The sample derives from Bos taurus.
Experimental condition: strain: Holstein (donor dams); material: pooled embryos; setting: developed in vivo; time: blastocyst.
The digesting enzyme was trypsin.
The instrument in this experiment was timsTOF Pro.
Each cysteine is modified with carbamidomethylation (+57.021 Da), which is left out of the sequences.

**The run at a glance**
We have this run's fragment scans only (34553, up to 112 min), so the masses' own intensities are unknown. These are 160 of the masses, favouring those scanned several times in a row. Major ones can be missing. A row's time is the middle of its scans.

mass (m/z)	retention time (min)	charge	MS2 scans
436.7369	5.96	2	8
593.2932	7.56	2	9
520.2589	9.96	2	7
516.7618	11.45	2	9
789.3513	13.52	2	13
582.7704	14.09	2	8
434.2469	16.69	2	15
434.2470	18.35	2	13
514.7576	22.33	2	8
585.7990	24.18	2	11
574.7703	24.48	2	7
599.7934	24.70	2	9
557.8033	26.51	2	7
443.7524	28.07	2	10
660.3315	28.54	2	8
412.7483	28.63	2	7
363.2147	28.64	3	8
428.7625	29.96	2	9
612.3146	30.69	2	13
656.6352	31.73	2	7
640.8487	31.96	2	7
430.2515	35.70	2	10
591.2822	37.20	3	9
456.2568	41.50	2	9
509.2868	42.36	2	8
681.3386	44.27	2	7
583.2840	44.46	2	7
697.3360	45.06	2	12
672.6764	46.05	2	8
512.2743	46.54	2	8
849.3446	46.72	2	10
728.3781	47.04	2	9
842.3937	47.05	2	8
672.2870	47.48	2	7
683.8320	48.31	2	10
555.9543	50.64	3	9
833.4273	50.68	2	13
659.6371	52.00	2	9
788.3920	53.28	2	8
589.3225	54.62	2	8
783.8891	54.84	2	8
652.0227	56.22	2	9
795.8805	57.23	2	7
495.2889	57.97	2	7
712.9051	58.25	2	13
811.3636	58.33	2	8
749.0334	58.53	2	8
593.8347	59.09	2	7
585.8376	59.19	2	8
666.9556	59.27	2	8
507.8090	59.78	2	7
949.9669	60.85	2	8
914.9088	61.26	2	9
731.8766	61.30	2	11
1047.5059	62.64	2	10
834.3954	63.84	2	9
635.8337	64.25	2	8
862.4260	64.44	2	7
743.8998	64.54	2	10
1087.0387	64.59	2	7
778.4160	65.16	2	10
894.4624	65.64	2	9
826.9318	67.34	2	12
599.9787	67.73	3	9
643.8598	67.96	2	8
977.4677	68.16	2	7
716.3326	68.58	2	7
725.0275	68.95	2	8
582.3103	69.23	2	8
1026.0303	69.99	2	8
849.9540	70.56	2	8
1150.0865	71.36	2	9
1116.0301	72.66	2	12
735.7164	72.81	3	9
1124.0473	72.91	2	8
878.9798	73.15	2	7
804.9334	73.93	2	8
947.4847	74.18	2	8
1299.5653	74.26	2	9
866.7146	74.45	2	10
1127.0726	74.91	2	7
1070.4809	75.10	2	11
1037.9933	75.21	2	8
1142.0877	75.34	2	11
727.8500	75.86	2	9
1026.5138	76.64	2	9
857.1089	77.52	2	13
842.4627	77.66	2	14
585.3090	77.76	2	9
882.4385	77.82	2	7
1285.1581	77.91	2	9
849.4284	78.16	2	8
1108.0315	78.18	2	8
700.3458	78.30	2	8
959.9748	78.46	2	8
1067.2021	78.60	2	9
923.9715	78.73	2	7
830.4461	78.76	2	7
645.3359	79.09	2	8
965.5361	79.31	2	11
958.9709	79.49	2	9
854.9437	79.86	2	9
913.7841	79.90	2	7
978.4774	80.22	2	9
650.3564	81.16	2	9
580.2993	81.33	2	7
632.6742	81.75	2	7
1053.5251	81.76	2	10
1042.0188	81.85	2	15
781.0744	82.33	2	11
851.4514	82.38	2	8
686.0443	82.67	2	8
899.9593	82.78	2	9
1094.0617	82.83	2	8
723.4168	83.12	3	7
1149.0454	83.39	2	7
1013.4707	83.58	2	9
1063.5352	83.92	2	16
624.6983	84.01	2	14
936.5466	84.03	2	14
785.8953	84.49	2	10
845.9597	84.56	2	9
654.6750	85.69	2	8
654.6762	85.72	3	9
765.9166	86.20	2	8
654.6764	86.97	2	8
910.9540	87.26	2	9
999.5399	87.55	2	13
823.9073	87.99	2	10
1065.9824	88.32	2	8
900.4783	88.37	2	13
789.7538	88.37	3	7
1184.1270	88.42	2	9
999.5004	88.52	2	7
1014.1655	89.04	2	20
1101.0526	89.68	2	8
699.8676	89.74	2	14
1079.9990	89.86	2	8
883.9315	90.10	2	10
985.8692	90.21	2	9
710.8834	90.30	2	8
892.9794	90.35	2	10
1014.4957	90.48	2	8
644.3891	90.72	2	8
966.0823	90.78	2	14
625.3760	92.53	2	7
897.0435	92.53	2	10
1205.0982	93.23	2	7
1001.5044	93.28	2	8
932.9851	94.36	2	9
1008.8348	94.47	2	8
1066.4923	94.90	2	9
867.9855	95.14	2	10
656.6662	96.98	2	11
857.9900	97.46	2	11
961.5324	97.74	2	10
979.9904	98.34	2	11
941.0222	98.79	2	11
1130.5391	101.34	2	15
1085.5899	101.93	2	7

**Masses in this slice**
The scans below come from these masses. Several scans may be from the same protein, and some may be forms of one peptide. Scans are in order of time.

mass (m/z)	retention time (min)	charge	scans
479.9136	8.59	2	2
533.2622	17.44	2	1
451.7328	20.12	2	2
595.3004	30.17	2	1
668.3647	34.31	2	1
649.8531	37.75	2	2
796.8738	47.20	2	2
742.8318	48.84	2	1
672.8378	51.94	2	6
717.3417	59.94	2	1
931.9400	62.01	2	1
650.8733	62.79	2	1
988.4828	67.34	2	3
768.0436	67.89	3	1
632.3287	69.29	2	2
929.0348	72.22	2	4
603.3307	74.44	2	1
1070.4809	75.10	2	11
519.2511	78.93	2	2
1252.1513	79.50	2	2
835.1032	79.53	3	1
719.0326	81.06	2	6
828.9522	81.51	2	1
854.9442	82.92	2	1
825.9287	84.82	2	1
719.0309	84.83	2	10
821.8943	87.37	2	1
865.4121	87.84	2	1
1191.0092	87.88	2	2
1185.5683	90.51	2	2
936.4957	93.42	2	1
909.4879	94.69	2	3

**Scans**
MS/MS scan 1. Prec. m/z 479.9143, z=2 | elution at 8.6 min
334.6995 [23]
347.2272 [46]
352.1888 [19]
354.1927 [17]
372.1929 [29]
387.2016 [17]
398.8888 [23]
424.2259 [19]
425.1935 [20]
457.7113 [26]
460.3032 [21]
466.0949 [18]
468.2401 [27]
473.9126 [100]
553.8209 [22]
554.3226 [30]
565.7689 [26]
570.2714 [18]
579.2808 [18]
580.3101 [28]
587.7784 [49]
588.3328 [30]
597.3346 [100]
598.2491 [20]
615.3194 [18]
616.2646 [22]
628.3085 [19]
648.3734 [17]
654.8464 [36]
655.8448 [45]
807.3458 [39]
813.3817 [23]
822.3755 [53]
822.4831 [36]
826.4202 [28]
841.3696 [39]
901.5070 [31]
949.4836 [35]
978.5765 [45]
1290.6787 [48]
Rank 1: not identified

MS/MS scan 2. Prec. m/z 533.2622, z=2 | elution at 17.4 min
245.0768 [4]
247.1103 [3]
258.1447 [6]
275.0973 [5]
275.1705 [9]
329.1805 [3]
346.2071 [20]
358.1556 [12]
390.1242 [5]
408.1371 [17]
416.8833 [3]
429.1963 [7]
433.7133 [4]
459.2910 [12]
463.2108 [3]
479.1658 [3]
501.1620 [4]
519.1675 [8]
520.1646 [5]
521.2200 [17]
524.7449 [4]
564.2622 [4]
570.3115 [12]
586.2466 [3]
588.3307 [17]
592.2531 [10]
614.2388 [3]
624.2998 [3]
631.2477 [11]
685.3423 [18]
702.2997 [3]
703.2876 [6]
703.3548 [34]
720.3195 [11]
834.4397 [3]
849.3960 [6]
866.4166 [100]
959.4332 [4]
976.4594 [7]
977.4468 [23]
Rank 1: AQYDELAQK (confidence 0.98)
Protein: KRT18 protein (KRT18, A6H7D3)
Fragment ions:
245.0768 internal-DE
258.1447 y2-NH3
275.1705 y2
329.1805 y3-NH3
346.2071 y3
390.1242 internal-YDE-H2O
408.1371 internal-YDE
429.1963 internal-DELA
433.7133 y7 2+
459.2910 y4
521.2200 internal-YDEL
524.7449 parent-NH3 2+
588.3307 y5
685.3423 y6-H2O
702.2997 b6-H2O
703.2876 b6-NH3
703.3548 y6
720.3195 b6
849.3960 y7-NH3
866.4166 y7
976.4594 y8-H2O
977.4468 y8-NH3

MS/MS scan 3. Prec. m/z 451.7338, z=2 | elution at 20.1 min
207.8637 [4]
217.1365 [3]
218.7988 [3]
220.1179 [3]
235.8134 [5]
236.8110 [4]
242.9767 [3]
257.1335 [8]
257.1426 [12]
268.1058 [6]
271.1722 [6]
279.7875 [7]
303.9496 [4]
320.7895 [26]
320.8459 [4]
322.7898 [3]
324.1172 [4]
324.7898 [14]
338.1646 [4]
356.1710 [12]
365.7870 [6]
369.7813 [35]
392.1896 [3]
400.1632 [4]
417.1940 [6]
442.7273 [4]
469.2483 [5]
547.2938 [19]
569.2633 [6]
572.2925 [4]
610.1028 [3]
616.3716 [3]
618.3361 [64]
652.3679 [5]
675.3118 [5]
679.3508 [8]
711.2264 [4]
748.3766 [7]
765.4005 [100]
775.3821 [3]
Rank 1: HFALMQR (confidence 0.98)
Protein: Vitronectin (VTN, Q3ZBS7)
Fragment ions:
257.1426 a2
338.1646 b3-H2O
356.1710 b3
417.1940 y3-NH3
442.7273 parent-H2O 2+
469.2483 b4
547.2938 y4
618.3361 y5
748.3766 y6-NH3
765.4005 y6

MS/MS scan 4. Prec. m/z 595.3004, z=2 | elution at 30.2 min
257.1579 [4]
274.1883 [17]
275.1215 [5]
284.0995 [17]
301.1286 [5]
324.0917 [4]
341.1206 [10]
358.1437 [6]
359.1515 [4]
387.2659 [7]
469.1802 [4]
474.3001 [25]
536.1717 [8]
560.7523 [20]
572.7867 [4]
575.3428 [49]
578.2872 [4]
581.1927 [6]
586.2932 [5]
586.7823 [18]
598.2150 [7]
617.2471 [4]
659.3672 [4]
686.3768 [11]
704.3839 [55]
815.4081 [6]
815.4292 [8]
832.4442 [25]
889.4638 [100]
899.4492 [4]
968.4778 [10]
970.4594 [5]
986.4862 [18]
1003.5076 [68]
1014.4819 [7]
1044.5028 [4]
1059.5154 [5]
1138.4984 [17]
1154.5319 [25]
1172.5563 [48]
Rank 1: WNGQETSLVR (confidence 0.99)
Protein: Fatty acid-binding protein, heart (FABP3, P10790)
Fragment ions:
257.1579 y2-NH3
274.1883 y2
284.0995 b2-NH3
301.1286 b2
341.1206 b3-NH3
358.1437 b3
359.1515 internal-QET
387.2659 y3
469.1802 b4-NH3
474.3001 y4
575.3428 y5
586.2932 parent-H2O 2+
586.7823 parent-NH3 2+
598.2150 b5-NH3
686.3768 y6-H2O
704.3839 y6
815.4292 y7-NH3
832.4442 y7
889.4638 y8
986.4862 y9-NH3
1003.5076 y9

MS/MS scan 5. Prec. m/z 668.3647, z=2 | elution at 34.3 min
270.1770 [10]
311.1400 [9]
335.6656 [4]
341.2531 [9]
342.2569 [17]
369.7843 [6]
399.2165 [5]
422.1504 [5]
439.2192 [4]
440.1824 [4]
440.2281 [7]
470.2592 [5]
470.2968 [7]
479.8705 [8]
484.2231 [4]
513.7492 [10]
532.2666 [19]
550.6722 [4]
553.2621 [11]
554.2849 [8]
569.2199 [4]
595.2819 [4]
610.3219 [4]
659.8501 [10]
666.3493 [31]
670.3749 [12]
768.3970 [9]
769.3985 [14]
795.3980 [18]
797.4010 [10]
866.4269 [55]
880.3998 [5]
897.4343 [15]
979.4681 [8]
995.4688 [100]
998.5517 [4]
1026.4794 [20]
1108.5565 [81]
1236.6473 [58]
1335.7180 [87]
Rank 1: VKLEAEINTYR (confidence 0.99)
Protein: KRT18 protein (KRT18, A6H7D3)
Fragment ions:
341.2531 b3
439.2192 y3
470.2968 b4
553.2621 y4
610.3219 y10-NH3 2+
659.8501 parent-NH3 2+
666.3493 y5
670.3749 b6
795.3980 y6
866.4269 y7
995.4688 y8
998.5517 b9
1108.5565 y9
1236.6473 y10
1335.7180 parent
Further peaks fit a co-eluting peptide: FYEEVHDLER, 2+, precursor 668.81. Ions: b3 440.1824, y4 532.2666, b4 569.2199, y6 768.3970, y7 897.4343, y8 1026.4794

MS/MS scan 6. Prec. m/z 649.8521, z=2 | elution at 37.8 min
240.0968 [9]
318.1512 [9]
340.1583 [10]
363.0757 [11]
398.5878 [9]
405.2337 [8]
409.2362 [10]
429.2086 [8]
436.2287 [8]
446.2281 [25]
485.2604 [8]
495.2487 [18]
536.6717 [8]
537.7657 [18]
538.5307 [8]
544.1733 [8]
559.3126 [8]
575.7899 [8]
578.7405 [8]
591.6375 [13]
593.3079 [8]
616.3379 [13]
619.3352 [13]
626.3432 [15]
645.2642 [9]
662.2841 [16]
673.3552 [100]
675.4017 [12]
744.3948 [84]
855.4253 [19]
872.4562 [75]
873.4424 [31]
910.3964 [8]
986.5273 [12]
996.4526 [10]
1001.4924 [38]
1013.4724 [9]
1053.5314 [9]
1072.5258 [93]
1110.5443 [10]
Rank 1: LLAEQAGGLAAER (confidence 0.99)
Protein: Inositol-tetrakisphosphate 1-kinase (ITPK1, P0C0T1)
Fragment ions:
409.2362 b4-H2O
429.2086 y4-NH3
446.2281 y4
559.3126 y5
593.3079 y12 2+
616.3379 y6
626.3432 b6
673.3552 y7
744.3948 y8
855.4253 y9-NH3
872.4562 y9
1001.4924 y10
1072.5258 y11

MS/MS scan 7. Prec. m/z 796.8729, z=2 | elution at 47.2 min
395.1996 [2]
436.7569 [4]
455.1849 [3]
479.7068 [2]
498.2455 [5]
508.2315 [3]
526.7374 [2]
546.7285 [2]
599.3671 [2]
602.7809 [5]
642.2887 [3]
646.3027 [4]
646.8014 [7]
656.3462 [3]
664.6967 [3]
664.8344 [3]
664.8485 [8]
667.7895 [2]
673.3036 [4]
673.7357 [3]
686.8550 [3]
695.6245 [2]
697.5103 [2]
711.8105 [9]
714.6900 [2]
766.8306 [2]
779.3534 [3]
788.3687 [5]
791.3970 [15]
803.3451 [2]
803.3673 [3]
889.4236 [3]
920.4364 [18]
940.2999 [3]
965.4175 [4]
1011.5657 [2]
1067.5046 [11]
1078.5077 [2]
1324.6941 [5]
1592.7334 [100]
Rank 1: VAMSHFEPNEYIR (confidence 0.90)
Protein: Aconitate hydratase, mitochondrial (ACO2, P20004)
Fragment ions:
508.2315 b5-H2O
602.7809 y9 2+
646.3027 y10 2+
673.3036 b6
711.8105 y11 2+
791.3970 y6
920.4364 y7
1067.5046 y8
1592.7334 parent

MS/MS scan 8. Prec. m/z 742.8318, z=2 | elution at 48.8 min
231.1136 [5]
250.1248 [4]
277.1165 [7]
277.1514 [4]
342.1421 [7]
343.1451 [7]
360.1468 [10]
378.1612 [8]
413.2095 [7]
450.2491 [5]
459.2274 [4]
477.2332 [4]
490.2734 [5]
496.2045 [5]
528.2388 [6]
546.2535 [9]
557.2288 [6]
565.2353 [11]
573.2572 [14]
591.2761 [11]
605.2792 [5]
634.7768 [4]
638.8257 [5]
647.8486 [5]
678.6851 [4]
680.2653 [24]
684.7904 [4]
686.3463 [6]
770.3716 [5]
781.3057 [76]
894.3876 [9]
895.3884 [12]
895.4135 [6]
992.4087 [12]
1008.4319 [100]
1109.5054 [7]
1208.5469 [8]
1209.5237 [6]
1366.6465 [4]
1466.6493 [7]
Rank 1: EFTVNITDTCER (confidence 0.99)
Protein: DnaJ homolog subfamily A member 3, mitochondrial (DNAJA3, A0AAA9U0R9)
Fragment ions:
277.1165 b2
360.1468 b3-H2O
378.1612 b3
459.2274 b4-H2O
477.2332 b4
496.2045 y8-NH3 2+
565.2353 y4
573.2572 b5-H2O
591.2761 b5
680.2653 y5
686.3463 b6-H2O
781.3057 y6
894.3876 y7
1008.4319 y8
1208.5469 y10

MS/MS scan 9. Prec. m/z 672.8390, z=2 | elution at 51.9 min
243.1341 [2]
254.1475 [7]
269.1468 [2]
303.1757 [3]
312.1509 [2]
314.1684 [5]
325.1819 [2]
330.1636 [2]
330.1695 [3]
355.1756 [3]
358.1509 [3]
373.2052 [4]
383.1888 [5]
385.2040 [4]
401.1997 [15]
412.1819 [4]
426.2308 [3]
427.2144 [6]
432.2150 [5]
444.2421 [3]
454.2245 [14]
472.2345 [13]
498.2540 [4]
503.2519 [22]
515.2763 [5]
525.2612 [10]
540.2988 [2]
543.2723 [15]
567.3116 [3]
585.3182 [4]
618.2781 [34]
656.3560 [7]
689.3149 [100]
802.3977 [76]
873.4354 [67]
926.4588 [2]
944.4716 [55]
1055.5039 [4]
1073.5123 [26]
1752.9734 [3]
Rank 1: ASLEAAIADAEQR (confidence 0.99)
Protein: Keratin, type II cytoskeletal 8 (KRT8, P05786) (or a close relative)
Fragment ions:
243.1341 internal-LE
254.1475 b3-H2O
303.1757 y2
312.1509 internal-SLE-H2O
314.1684 internal-LEA
330.1636 internal-SLE
373.2052 a4
383.1888 b4-H2O
385.2040 internal-LEAA
401.1997 b4
432.2150 y3
444.2421 a5
454.2245 b5-H2O
472.2345 b5
503.2519 y4
515.2763 a6
525.2612 b6-H2O
543.2723 b6
618.2781 y5
656.3560 b7
689.3149 y6
802.3977 y7
873.4354 y8
926.4588 y9-H2O
944.4716 y9
1055.5039 y10-H2O
1073.5123 y10

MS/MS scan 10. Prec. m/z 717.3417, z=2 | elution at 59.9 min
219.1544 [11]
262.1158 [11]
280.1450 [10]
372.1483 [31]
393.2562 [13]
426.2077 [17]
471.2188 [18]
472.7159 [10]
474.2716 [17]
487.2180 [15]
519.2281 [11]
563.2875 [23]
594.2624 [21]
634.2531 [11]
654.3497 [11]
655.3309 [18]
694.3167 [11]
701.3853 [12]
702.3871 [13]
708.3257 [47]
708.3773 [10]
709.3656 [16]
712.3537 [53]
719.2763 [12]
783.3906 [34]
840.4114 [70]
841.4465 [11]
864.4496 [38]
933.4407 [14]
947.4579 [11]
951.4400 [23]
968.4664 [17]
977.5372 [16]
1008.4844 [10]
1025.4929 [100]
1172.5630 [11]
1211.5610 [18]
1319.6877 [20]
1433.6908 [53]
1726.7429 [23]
Rank 1: GFGFGQGAGALVHSE (confidence 0.99)
Protein: Cysteine and glycine-rich protein 1 (CSRP1, Q3MHY1)
Fragment ions:
262.1158 b3
372.1483 y3
471.2188 y4
594.2624 b6
634.2531 b7-NH3
655.3309 y6
708.3257 parent-H2O 2+
712.3537 y7
783.3906 y8
840.4114 y9
951.4400 y10-NH3
968.4664 y10
1025.4929 y11
1172.5630 y12
1211.5610 y13-H2O

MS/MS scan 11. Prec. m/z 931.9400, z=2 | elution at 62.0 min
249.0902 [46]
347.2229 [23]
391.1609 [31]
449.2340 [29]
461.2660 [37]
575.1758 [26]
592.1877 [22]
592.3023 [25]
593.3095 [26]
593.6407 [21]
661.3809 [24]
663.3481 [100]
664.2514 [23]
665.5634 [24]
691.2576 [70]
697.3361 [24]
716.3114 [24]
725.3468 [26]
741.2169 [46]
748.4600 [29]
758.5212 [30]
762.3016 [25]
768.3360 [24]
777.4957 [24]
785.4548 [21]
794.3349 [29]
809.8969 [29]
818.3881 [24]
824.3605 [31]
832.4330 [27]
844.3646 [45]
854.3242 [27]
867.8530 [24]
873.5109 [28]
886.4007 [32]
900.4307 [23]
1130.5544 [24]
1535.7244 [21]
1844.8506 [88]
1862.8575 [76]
Rank 1: NITGTDNQVEQAMNSLK (confidence 0.90)
Protein: Pseudouridylate synthase 7 homolog (PUS7, Q08DI8)
Fragment ions:
347.2229 y3
461.2660 y4
592.3023 y5
663.3481 y6
716.3114 b7
818.3881 y15 2+
844.3646 b8
1130.5544 y10-NH3
1862.8575 parent

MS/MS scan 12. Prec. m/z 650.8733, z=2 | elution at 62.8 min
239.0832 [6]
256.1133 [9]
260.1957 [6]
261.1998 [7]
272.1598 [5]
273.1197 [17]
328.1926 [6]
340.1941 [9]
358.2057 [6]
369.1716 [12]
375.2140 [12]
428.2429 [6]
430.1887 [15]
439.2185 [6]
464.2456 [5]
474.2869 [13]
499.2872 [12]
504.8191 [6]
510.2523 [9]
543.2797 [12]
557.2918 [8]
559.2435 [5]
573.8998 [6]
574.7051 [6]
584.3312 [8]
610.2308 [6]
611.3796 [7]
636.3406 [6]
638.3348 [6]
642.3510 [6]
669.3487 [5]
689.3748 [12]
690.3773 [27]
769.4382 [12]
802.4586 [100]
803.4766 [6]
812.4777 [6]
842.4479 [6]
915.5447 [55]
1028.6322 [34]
Rank 1: NGTLILSQVDIK (confidence 0.99)
Protein: Chromosome 28 C1orf131 homolog (C28H1orf131, A0A3Q1MJW8)
Fragment ions:
260.1957 y2
272.1598 internal-GTL
273.1197 b3
369.1716 b4-NH3
430.1887 internal-SQVD
474.2869 y4
499.2872 b5
584.3312 y5-H2O
642.3510 parent-NH3 2+
689.3748 y6
802.4586 y7
915.5447 y8
1028.6322 y9

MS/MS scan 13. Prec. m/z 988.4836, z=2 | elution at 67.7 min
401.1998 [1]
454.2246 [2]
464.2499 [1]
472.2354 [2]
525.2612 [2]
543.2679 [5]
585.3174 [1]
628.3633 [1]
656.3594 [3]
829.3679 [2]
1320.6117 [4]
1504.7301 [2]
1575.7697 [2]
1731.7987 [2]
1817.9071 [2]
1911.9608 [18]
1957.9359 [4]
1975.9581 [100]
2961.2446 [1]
Compared with scan 9, the neutral mass is about 631.29 Da heavier. Shared peaks include scan 9's b4, b5, b6 and b7. Moved by the same mass: scan 9's y6 to 1320.6117 (y12 here), y8 to 1504.7301 (y14 here), y9 to 1575.7697 (y15 here).
Rank 1: ASLEAAIADAEQRGEM[+15.9949]AVK (confidence 0.90)
Protein: Keratin, type II cytoskeletal 8 (KRT8, P05786) (or a close relative)
Fragment ions:
401.1998 b4
454.2246 b5-H2O
464.2499 y4
472.2354 b5
525.2612 b6-H2O
543.2679 b6
628.3633 a7
656.3594 b7
1320.6117 y12
1504.7301 y14
1575.7697 y15
1817.9071 y17
1975.9581 parent

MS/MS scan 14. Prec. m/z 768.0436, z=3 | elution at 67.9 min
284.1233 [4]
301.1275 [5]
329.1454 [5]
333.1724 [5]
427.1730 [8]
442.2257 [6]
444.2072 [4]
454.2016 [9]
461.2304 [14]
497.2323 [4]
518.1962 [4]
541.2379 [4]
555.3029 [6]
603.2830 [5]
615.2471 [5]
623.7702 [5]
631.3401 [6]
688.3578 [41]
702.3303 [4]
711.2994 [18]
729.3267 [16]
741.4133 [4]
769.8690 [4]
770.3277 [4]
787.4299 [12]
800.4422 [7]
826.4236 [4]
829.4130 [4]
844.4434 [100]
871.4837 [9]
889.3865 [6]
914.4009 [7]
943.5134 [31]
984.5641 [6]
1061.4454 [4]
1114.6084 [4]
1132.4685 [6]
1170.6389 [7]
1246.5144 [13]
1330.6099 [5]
Rank 1: GGWGSGNLGAGM[+15.9949]AGGLVGVGGIQGEK (confidence 0.99)
Protein: KRT18 protein (KRT18, A6H7D3)
Fragment ions:
301.1275 b3
333.1724 y3
427.1730 b5-H2O
444.2072 y4-NH3
461.2304 y4
631.3401 y6
688.3578 y7
729.3267 b8
787.4299 y8
826.4236 y9-H2O
844.4434 y9
914.4009 b11
943.5134 y10
1061.4454 b12
1132.4685 b13
1170.6389 y13
1246.5144 b15

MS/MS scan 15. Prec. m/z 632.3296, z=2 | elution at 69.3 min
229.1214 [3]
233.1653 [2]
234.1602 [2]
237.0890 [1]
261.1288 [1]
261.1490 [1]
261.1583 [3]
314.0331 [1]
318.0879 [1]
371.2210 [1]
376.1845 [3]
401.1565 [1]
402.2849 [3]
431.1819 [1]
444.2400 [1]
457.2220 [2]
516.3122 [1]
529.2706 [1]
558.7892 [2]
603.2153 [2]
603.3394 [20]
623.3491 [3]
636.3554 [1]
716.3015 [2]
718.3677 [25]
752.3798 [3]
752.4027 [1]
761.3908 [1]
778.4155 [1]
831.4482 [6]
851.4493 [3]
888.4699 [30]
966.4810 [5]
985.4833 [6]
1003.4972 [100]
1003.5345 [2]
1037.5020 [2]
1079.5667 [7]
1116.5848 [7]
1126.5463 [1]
Rank 1: FDLDVAVKDNK (confidence 0.50) / FLDDVAVKDNK (confidence 0.30)
Protein: CD109 antigen (CD109, A0A3Q1M6A2), if the peptide is right
Fragment ions (top candidate):
261.1583 y2
376.1845 b3
558.7892 y10 2+
603.3394 y5
888.4699 b8
985.4833 b9-H2O
1003.4972 b9
1116.5848 y10

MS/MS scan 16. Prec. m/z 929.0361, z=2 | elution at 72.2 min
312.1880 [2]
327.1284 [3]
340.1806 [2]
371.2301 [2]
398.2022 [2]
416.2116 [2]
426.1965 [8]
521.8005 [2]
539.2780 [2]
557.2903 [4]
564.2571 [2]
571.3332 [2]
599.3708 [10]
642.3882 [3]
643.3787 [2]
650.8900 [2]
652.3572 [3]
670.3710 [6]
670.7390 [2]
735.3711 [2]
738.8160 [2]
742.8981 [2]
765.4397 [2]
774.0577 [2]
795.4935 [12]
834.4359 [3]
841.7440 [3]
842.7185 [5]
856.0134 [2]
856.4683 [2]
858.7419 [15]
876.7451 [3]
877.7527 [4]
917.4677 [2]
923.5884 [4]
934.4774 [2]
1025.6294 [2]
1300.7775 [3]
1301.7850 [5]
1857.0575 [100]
Rank 1: AGESVLLYTKPVPELLK (confidence 0.90)
Protein: Beta-mannosidase (MANBA, Q29444)
Fragment ions:
327.1284 b4-H2O
426.1965 b5-H2O
539.2780 b6-H2O
557.2903 b6
599.3708 y5
642.3882 y11-NH3 2+
650.8900 y11 2+
652.3572 b7-H2O
670.3710 b7
742.8981 b14 2+
795.4935 y7
856.0134 y15-H2O 2+
923.5884 y8
934.4774 b9
1300.7775 y11
1301.7850 y11 M+1
1857.0575 parent

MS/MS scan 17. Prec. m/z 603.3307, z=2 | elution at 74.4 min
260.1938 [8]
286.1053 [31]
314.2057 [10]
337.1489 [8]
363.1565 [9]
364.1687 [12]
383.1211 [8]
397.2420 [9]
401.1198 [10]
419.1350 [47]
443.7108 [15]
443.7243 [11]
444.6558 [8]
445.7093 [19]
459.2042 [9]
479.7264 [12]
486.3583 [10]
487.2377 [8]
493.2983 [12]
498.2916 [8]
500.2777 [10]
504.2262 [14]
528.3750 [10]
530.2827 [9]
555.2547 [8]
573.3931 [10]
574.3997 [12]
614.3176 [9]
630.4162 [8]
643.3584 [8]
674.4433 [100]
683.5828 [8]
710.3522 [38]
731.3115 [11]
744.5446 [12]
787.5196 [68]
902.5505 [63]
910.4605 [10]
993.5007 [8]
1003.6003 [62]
Rank 1: DSTDITSILLK (confidence 0.99)
Protein: E3 ubiquitin-protein ligase HACE1 (HACE1, F1N6G5)
Fragment ions:
260.1938 y2
286.1053 b3-H2O
314.2057 internal-SIL
401.1198 b4-H2O
419.1350 b4
486.3583 y4
493.2983 y9-H2O 2+
573.3931 y5
674.4433 y6
787.5196 y7
902.5505 y8
1003.6003 y9

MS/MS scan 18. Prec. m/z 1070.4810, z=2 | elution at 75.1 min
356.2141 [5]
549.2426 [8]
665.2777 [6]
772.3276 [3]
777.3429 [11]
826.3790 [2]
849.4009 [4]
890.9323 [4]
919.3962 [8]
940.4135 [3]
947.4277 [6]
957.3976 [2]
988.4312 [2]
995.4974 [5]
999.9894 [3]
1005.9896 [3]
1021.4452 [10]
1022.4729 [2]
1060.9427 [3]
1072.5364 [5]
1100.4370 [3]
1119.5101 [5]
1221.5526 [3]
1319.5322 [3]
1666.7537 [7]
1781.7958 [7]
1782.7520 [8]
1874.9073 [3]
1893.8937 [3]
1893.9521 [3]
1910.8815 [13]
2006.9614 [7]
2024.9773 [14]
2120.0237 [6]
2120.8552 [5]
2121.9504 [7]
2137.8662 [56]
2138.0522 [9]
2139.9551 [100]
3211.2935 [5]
Rank 1: LLEDGEDFSLGDALDSSNSR (confidence 0.90)
Protein: KRT18 protein (KRT18, A6H7D3)
Fragment ions:
356.2141 b3
665.2777 y6
772.3276 b7
849.4009 y8
919.3962 b8
957.3976 y18 2+
1021.4452 y10
1119.5101 b10
1221.5526 y12
2139.9551 parent

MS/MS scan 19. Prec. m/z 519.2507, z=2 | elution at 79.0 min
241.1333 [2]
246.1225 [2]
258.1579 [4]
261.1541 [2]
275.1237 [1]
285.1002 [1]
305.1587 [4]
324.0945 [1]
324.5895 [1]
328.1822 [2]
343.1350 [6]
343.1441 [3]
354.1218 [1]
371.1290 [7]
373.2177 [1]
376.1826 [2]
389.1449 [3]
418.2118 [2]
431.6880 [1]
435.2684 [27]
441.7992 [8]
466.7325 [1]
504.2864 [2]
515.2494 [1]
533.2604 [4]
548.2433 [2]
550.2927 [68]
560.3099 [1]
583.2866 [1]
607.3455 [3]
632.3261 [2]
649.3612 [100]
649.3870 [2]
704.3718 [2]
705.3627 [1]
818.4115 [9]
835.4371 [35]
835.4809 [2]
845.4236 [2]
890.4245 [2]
Rank 1: DSWVDIFR (confidence 0.99)
Protein: Vitronectin (VTN, Q3ZBS7)
Fragment ions:
305.1587 y2-NH3
328.1822 internal-VDI
371.1290 b3-H2O
376.1826 internal-DIF
389.1449 b3
435.2684 y3
533.2604 y4-NH3
550.2927 y4
649.3612 y5
818.4115 y6-NH3
835.4371 y6

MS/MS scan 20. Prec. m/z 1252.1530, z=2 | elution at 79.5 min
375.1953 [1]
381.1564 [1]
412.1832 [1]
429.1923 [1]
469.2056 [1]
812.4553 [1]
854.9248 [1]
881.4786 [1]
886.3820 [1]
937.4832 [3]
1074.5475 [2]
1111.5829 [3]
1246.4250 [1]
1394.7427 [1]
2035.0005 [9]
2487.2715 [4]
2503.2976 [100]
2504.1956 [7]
Rank 1: ELLLPQDAGGPTSLGGGGAGGPLLAER (confidence 0.60)
Protein: Zinc finger and BTB domain containing 10 (ZBTB10, F1MZB7), if the peptide is right
Fragment ions:
375.1953 y3
812.4553 y8
937.4832 b9
1074.5475 y24 2+
1111.5829 y13
2035.0005 y23
2503.2976 parent

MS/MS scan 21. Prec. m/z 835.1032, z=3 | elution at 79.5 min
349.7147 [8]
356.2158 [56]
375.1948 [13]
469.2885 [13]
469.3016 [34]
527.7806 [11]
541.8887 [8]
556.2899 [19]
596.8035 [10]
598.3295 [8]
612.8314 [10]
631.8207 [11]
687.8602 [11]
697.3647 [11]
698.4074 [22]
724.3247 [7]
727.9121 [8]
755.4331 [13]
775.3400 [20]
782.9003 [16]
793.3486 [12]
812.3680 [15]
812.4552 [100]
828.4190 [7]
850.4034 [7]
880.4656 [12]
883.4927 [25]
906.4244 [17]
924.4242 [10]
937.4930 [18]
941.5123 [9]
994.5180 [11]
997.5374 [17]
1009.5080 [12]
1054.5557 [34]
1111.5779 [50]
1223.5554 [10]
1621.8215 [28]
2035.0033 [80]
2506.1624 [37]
Rank 1: ELLLPQDAGGPTSLGGGGAGGPLLAER (confidence 0.99)
Protein: Zinc finger and BTB domain containing 10 (ZBTB10, F1MZB7)
Fragment ions:
349.7147 y6 2+
356.2158 b3
375.1948 y3
469.3016 b4
527.7806 y12 2+
556.2899 y13 2+
612.8314 y14 2+
698.4074 y6
755.4331 y7
812.4552 y8
880.4656 b8
883.4927 y9
937.4930 b9
994.5180 b10
997.5374 y11
1054.5557 y12
1111.5779 y13
2035.0033 y23

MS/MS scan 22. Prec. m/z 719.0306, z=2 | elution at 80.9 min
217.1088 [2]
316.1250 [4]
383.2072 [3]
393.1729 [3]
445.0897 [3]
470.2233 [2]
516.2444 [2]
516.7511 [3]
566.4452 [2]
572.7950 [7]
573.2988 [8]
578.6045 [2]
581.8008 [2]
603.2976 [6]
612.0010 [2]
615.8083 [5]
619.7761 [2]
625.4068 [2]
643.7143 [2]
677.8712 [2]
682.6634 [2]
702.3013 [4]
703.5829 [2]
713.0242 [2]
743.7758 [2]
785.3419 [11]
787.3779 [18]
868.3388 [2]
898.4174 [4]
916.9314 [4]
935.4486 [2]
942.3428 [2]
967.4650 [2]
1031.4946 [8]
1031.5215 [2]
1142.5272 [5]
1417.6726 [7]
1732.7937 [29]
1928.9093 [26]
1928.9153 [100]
Rank 1: not identified

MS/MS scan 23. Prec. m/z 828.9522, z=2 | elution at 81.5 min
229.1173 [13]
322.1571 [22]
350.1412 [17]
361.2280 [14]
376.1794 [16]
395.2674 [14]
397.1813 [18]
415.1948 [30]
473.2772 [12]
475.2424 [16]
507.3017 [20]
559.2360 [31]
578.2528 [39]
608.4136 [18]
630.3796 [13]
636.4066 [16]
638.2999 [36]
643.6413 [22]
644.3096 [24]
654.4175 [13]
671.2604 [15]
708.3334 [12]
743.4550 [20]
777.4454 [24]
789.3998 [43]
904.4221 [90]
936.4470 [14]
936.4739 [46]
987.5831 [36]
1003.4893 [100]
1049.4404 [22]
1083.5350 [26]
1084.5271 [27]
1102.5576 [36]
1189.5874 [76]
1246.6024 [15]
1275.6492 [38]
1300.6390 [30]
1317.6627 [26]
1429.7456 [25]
Rank 1: LLLQSVVDANMNALR (confidence 0.99)
Protein: Beta-mannosidase (MANBA, Q29444)
Fragment ions:
473.2772 y4
636.4066 b6-H2O
654.4175 b6
789.3998 y7
904.4221 y8
1003.4893 y9
1102.5576 y10
1189.5874 y11
1317.6627 y12

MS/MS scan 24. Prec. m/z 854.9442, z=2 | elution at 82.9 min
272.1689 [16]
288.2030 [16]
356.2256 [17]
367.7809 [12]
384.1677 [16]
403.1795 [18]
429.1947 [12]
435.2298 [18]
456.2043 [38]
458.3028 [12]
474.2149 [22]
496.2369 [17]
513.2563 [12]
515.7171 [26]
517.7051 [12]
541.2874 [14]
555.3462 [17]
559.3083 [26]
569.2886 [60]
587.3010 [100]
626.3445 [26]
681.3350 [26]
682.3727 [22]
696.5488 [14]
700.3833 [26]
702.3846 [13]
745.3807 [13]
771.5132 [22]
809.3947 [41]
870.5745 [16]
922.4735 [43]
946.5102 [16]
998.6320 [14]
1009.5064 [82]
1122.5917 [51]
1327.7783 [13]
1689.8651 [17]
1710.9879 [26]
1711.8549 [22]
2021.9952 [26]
Rank 1: SLSDALISLQM[+15.9949]VYPR (confidence 0.99)
Protein: Nck-associated protein 1 (NCKAP1, A0A3Q1MWL3)
Fragment ions:
272.1689 y2
403.1795 b4
435.2298 y3
456.2043 b5-H2O
474.2149 b5
559.3083 a6
569.2886 b6-H2O
587.3010 b6
681.3350 y5
682.3727 b7-H2O
700.3833 b7
809.3947 y6
922.4735 y7
1009.5064 y8
1122.5917 y9

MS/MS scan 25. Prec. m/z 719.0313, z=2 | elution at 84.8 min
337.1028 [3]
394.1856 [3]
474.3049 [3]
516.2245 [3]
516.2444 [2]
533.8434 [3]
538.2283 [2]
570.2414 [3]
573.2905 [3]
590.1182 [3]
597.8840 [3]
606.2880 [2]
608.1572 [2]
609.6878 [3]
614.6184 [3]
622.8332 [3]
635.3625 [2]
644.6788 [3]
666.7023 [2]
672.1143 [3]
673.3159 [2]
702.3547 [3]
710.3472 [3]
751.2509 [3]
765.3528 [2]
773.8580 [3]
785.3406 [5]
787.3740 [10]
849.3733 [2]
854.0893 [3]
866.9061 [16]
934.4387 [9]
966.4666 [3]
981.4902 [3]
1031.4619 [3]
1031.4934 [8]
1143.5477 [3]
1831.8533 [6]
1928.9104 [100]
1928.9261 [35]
Rank 1: unidentified

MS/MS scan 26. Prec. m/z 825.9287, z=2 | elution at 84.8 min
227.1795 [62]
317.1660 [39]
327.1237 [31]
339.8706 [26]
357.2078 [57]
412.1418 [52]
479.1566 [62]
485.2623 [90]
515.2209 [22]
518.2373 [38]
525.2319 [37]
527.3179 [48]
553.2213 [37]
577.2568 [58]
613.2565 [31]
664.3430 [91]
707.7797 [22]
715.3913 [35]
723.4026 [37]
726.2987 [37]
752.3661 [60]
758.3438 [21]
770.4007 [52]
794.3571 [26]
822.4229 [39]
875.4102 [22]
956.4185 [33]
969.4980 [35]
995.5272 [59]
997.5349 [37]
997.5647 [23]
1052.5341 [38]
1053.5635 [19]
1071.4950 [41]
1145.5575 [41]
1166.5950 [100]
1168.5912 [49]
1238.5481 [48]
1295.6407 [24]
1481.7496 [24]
Rank 1: LLEENGLAFPFICK (confidence 0.90)
Protein: Inositol-tetrakisphosphate 1-kinase (ITPK1, P0C0T1)
Fragment ions:
227.1795 b2
485.2623 b4
518.2373 internal-PFIC
664.3430 y5
752.3661 b7-NH3
822.4229 b8-H2O
969.4980 b9-H2O
995.5272 y8
1052.5341 y9
1166.5950 y10
1295.6407 y11

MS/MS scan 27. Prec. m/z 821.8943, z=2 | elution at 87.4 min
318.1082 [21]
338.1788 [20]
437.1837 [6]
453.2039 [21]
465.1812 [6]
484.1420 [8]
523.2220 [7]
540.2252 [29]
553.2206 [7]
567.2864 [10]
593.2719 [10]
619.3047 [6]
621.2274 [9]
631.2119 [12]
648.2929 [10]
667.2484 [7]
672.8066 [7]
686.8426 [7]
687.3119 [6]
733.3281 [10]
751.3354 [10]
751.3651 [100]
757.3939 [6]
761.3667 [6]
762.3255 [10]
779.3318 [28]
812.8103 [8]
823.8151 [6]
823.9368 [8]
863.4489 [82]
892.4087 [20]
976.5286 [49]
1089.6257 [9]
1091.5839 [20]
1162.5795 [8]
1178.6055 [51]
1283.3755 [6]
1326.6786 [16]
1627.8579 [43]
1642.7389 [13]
Rank 1: DAMFSNLIGQLDYR (confidence 0.99)
Protein: enoyl-CoA hydratase (HADHA, A0A3Q1NDR1)
Fragment ions:
318.1082 b3
338.1788 y2
437.1837 internal-AMFS
453.2039 y3
751.3354 a7
751.3651 y6
779.3318 b7
892.4087 b8
1178.6055 y10

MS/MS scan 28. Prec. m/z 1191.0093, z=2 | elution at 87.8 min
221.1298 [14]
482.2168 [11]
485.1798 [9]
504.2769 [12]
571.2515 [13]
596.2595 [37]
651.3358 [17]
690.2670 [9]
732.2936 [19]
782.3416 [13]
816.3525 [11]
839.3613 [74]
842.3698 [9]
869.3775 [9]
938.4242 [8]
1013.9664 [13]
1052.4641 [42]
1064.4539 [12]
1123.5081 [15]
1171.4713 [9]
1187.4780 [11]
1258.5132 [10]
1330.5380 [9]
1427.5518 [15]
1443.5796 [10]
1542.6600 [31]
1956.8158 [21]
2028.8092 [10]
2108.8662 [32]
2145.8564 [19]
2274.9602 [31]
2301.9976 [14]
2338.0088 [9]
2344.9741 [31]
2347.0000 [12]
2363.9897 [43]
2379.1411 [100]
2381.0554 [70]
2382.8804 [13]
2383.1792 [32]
Rank 1: IYINFCDM[+15.9949]NAANVGWNGSTFA (confidence 0.99)
Protein: Macrophage migration inhibitory factor (MIF, P80177)
Fragment ions:
482.2168 y5
504.2769 b4
596.2595 y6
651.3358 b5
782.3416 y7
839.3613 y8
938.4242 y9
1052.4641 y10
1123.5081 y11
1187.4780 b9
1258.5132 b10
1443.5796 b12
1542.6600 b13
1956.8158 b17
2274.9602 b20-NH3

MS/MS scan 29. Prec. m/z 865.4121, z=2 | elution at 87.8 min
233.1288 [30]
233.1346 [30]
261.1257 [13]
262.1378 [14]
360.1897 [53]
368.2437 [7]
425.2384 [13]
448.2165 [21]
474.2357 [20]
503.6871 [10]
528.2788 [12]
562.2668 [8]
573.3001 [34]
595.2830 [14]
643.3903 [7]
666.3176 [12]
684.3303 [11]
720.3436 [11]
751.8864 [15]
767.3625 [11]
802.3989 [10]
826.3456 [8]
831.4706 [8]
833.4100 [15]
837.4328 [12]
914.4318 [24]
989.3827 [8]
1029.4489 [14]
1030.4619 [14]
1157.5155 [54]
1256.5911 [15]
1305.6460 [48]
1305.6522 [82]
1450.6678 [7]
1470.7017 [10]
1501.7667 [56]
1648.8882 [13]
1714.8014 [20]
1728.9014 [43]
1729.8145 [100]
Rank 1: M[+15.9949]IVNVQDFTAFWDK (confidence 0.99)
Protein: Multidrug resistance-associated protein 4 (LOC515333, G3MW12)
Fragment ions:
233.1346 a2
261.1257 b2
262.1378 y2
360.1897 b3
448.2165 y3
474.2357 b4
573.3001 b5
595.2830 y4
666.3176 y5
684.3303 b6-NH3
767.3625 y6
833.4100 parent-CH4SO 2+
914.4318 y7
1029.4489 y8
1157.5155 y9
1256.5911 y10
1450.6678 b12-H2O
1729.8145 parent
Further peaks fit a co-eluting peptide: DIPVPEELVFTVDEK, 2+, precursor 865.44. Ions: b4 425.2384, y7 837.4328, y11 1305.6460, y13 1501.7667

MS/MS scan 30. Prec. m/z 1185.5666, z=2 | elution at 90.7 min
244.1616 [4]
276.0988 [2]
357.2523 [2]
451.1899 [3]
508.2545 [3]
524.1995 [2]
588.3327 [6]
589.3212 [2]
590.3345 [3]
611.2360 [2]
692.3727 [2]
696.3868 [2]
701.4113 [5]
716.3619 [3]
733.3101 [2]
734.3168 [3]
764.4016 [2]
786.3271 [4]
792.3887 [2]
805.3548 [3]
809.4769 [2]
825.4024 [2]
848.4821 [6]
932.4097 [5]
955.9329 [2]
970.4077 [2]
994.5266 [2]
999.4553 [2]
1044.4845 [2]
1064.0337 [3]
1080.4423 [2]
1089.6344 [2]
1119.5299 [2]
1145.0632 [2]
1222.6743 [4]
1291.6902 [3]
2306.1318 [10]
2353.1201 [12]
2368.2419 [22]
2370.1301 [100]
Rank 1: VAM[+15.9949]QDATAQM[+15.9949]AMLQFISSGLPK (confidence 0.75) / VAM[+15.9949]QDATAQMAM[+15.9949]LQFISSGLPK (confidence 0.10)
Protein: Aconitate hydratase, mitochondrial (ACO2, P20004)
Fragment ions (top candidate):
244.1616 y2
357.2523 y3
588.3327 y6
701.4113 y7
733.3101 b7
786.3271 b8-H2O
848.4821 y8
932.4097 b9
1089.6344 y10
1291.6902 y12
2370.1301 parent

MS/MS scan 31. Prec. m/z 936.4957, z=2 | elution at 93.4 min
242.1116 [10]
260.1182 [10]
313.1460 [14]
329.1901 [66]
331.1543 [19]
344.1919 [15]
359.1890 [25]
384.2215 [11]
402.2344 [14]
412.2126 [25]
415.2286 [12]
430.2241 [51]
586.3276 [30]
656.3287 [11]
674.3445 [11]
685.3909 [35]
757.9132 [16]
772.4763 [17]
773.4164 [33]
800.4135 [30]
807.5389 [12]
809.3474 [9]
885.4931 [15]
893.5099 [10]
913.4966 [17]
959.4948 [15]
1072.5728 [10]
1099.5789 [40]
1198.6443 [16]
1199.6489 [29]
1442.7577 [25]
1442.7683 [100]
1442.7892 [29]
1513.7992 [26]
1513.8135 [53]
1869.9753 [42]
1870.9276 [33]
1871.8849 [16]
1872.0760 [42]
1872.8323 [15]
Rank 1: TSAVAPFVWLDVGSIPGR (confidence 0.99)
Protein: Beta-mannosidase (MANBA, Q29444)
Fragment ions:
242.1116 b3-H2O
260.1182 b3
329.1901 y3
344.1919 internal-PFV
359.1890 b4
412.2126 b5-H2O
415.2286 internal-VAPF
430.2241 b5
586.3276 y6
656.3287 b7-H2O
674.3445 b7
685.3909 y7
773.4164 b8
800.4135 y8
913.4966 y9
959.4948 b9
1072.5728 b10
1099.5789 y10
1198.6443 y11
1442.7892 y13
1513.8135 y14

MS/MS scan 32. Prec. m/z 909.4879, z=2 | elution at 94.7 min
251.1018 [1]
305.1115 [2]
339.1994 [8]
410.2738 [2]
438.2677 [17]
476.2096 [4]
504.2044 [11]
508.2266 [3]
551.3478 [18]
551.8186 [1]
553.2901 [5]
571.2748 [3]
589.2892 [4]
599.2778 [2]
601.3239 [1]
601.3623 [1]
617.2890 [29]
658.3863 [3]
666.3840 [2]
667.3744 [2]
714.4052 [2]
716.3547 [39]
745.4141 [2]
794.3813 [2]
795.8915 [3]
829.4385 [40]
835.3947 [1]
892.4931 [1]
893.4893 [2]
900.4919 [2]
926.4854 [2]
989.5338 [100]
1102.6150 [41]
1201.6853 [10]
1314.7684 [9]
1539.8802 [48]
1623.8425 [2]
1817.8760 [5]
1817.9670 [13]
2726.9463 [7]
Rank 1: YDPGALVIPFSGALELR (confidence 0.99)
Protein: Obg-like ATPase 1 (OLA1, Q2HJ33)
Fragment ions:
251.1018 a2
339.1994 internal-PGAL
438.2677 internal-PGALV
476.2096 a5
504.2044 b5
551.3478 internal-PGALVI
551.8186 y10 2+
589.2892 a6
599.2778 b6-H2O
601.3623 y5
617.2890 b6
658.3863 y6
716.3547 b7
745.4141 y7
829.4385 b8
926.4854 b9
989.5338 y9
1102.6150 y10
1201.6853 y11
1314.7684 y12
1539.8802 y15
1817.9670 parent

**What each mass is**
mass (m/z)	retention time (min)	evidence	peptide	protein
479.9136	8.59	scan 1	unlabelled	-
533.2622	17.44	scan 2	AQYDELAQK	KRT18
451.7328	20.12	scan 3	HFALMQR	VTN
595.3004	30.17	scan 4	WNGQETSLVR	FABP3
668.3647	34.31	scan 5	VKLEAEINTYR	KRT18
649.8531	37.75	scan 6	LLAEQAGGLAAER	ITPK1
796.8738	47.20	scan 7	VAMSHFEPNEYIR	ACO2
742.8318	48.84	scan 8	EFTVNITDTCER	DNAJA3
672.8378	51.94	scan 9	ASLEAAIADAEQR	KRT8 (or a close relative)
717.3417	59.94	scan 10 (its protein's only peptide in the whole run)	GFGFGQGAGALVHSE	CSRP1 (rests on one peptide)
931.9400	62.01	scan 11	NITGTDNQVEQAMNSLK	PUS7
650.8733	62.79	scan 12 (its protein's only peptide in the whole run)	NGTLILSQVDIK	C28H1orf131 (rests on one peptide)
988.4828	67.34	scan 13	ASLEAAIADAEQRGEM[+15.9949]AVK	KRT8 (or a close relative)
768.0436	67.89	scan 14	GGWGSGNLGAGM[+15.9949]AGGLVGVGGIQGEK	KRT18
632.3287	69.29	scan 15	FDLDVAVKDNK (uncertain)	CD109, if the peptide is right
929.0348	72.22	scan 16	AGESVLLYTKPVPELLK	MANBA
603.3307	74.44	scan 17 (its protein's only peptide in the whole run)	DSTDITSILLK	HACE1 (rests on one peptide)
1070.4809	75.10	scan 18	LLEDGEDFSLGDALDSSNSR	KRT18
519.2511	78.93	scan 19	DSWVDIFR	VTN
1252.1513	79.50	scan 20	ELLLPQDAGGPTSLGGGGAGGPLLAER (uncertain)	ZBTB10, if the peptide is right
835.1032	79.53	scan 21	ELLLPQDAGGPTSLGGGGAGGPLLAER	ZBTB10
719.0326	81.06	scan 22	unlabelled	-
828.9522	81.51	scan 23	LLLQSVVDANMNALR	MANBA
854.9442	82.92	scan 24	SLSDALISLQM[+15.9949]VYPR	NCKAP1
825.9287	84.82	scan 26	LLEENGLAFPFICK	ITPK1
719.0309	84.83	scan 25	unlabelled	-
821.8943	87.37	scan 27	DAMFSNLIGQLDYR	HADHA
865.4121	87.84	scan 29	M[+15.9949]IVNVQDFTAFWDK	Multidrug resistance-associated protein 4 (G3MW12)
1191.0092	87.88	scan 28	IYINFCDM[+15.9949]NAANVGWNGSTFA	MIF
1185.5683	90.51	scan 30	VAM[+15.9949]QDATAQM[+15.9949]AMLQFISSGLPK (site uncertain)	ACO2
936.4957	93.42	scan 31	TSAVAPFVWLDVGSIPGR	MANBA
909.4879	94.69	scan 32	YDPGALVIPFSGALELR	OLA1

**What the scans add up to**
- Scans 2, 5, 14 and 18: 4 peptides of KRT18 protein (KRT18, A6H7D3). These scans cover residues 68-93, 266-274, 383-393 and 395-414 of its 442 residues.
- Scans 3 and 19: 2 peptides of Vitronectin (VTN, Q3ZBS7). These scans cover residues 300-314 of its 476 residues.
- Scans 6 and 26: 2 peptides of Inositol-tetrakisphosphate 1-kinase (ITPK1, P0C0T1). These scans cover residues 144-157 and 341-353 of its 419 residues.
- Scans 7 and 30: 2 peptides of Aconitate hydratase, mitochondrial (ACO2, P20004). These scans cover residues 32-44 and 96-117 of its 780 residues.
- Scans 9 and 13: 2 peptides of Keratin, type II cytoskeletal 8 (KRT8, P05786). These scans cover residues 336-354 of its 478 residues.
- Scans 16, 23 and 31: 3 peptides of Beta-mannosidase (MANBA, Q29444). These scans cover residues 374-388, 743-759 and 821-838 of its 879 residues.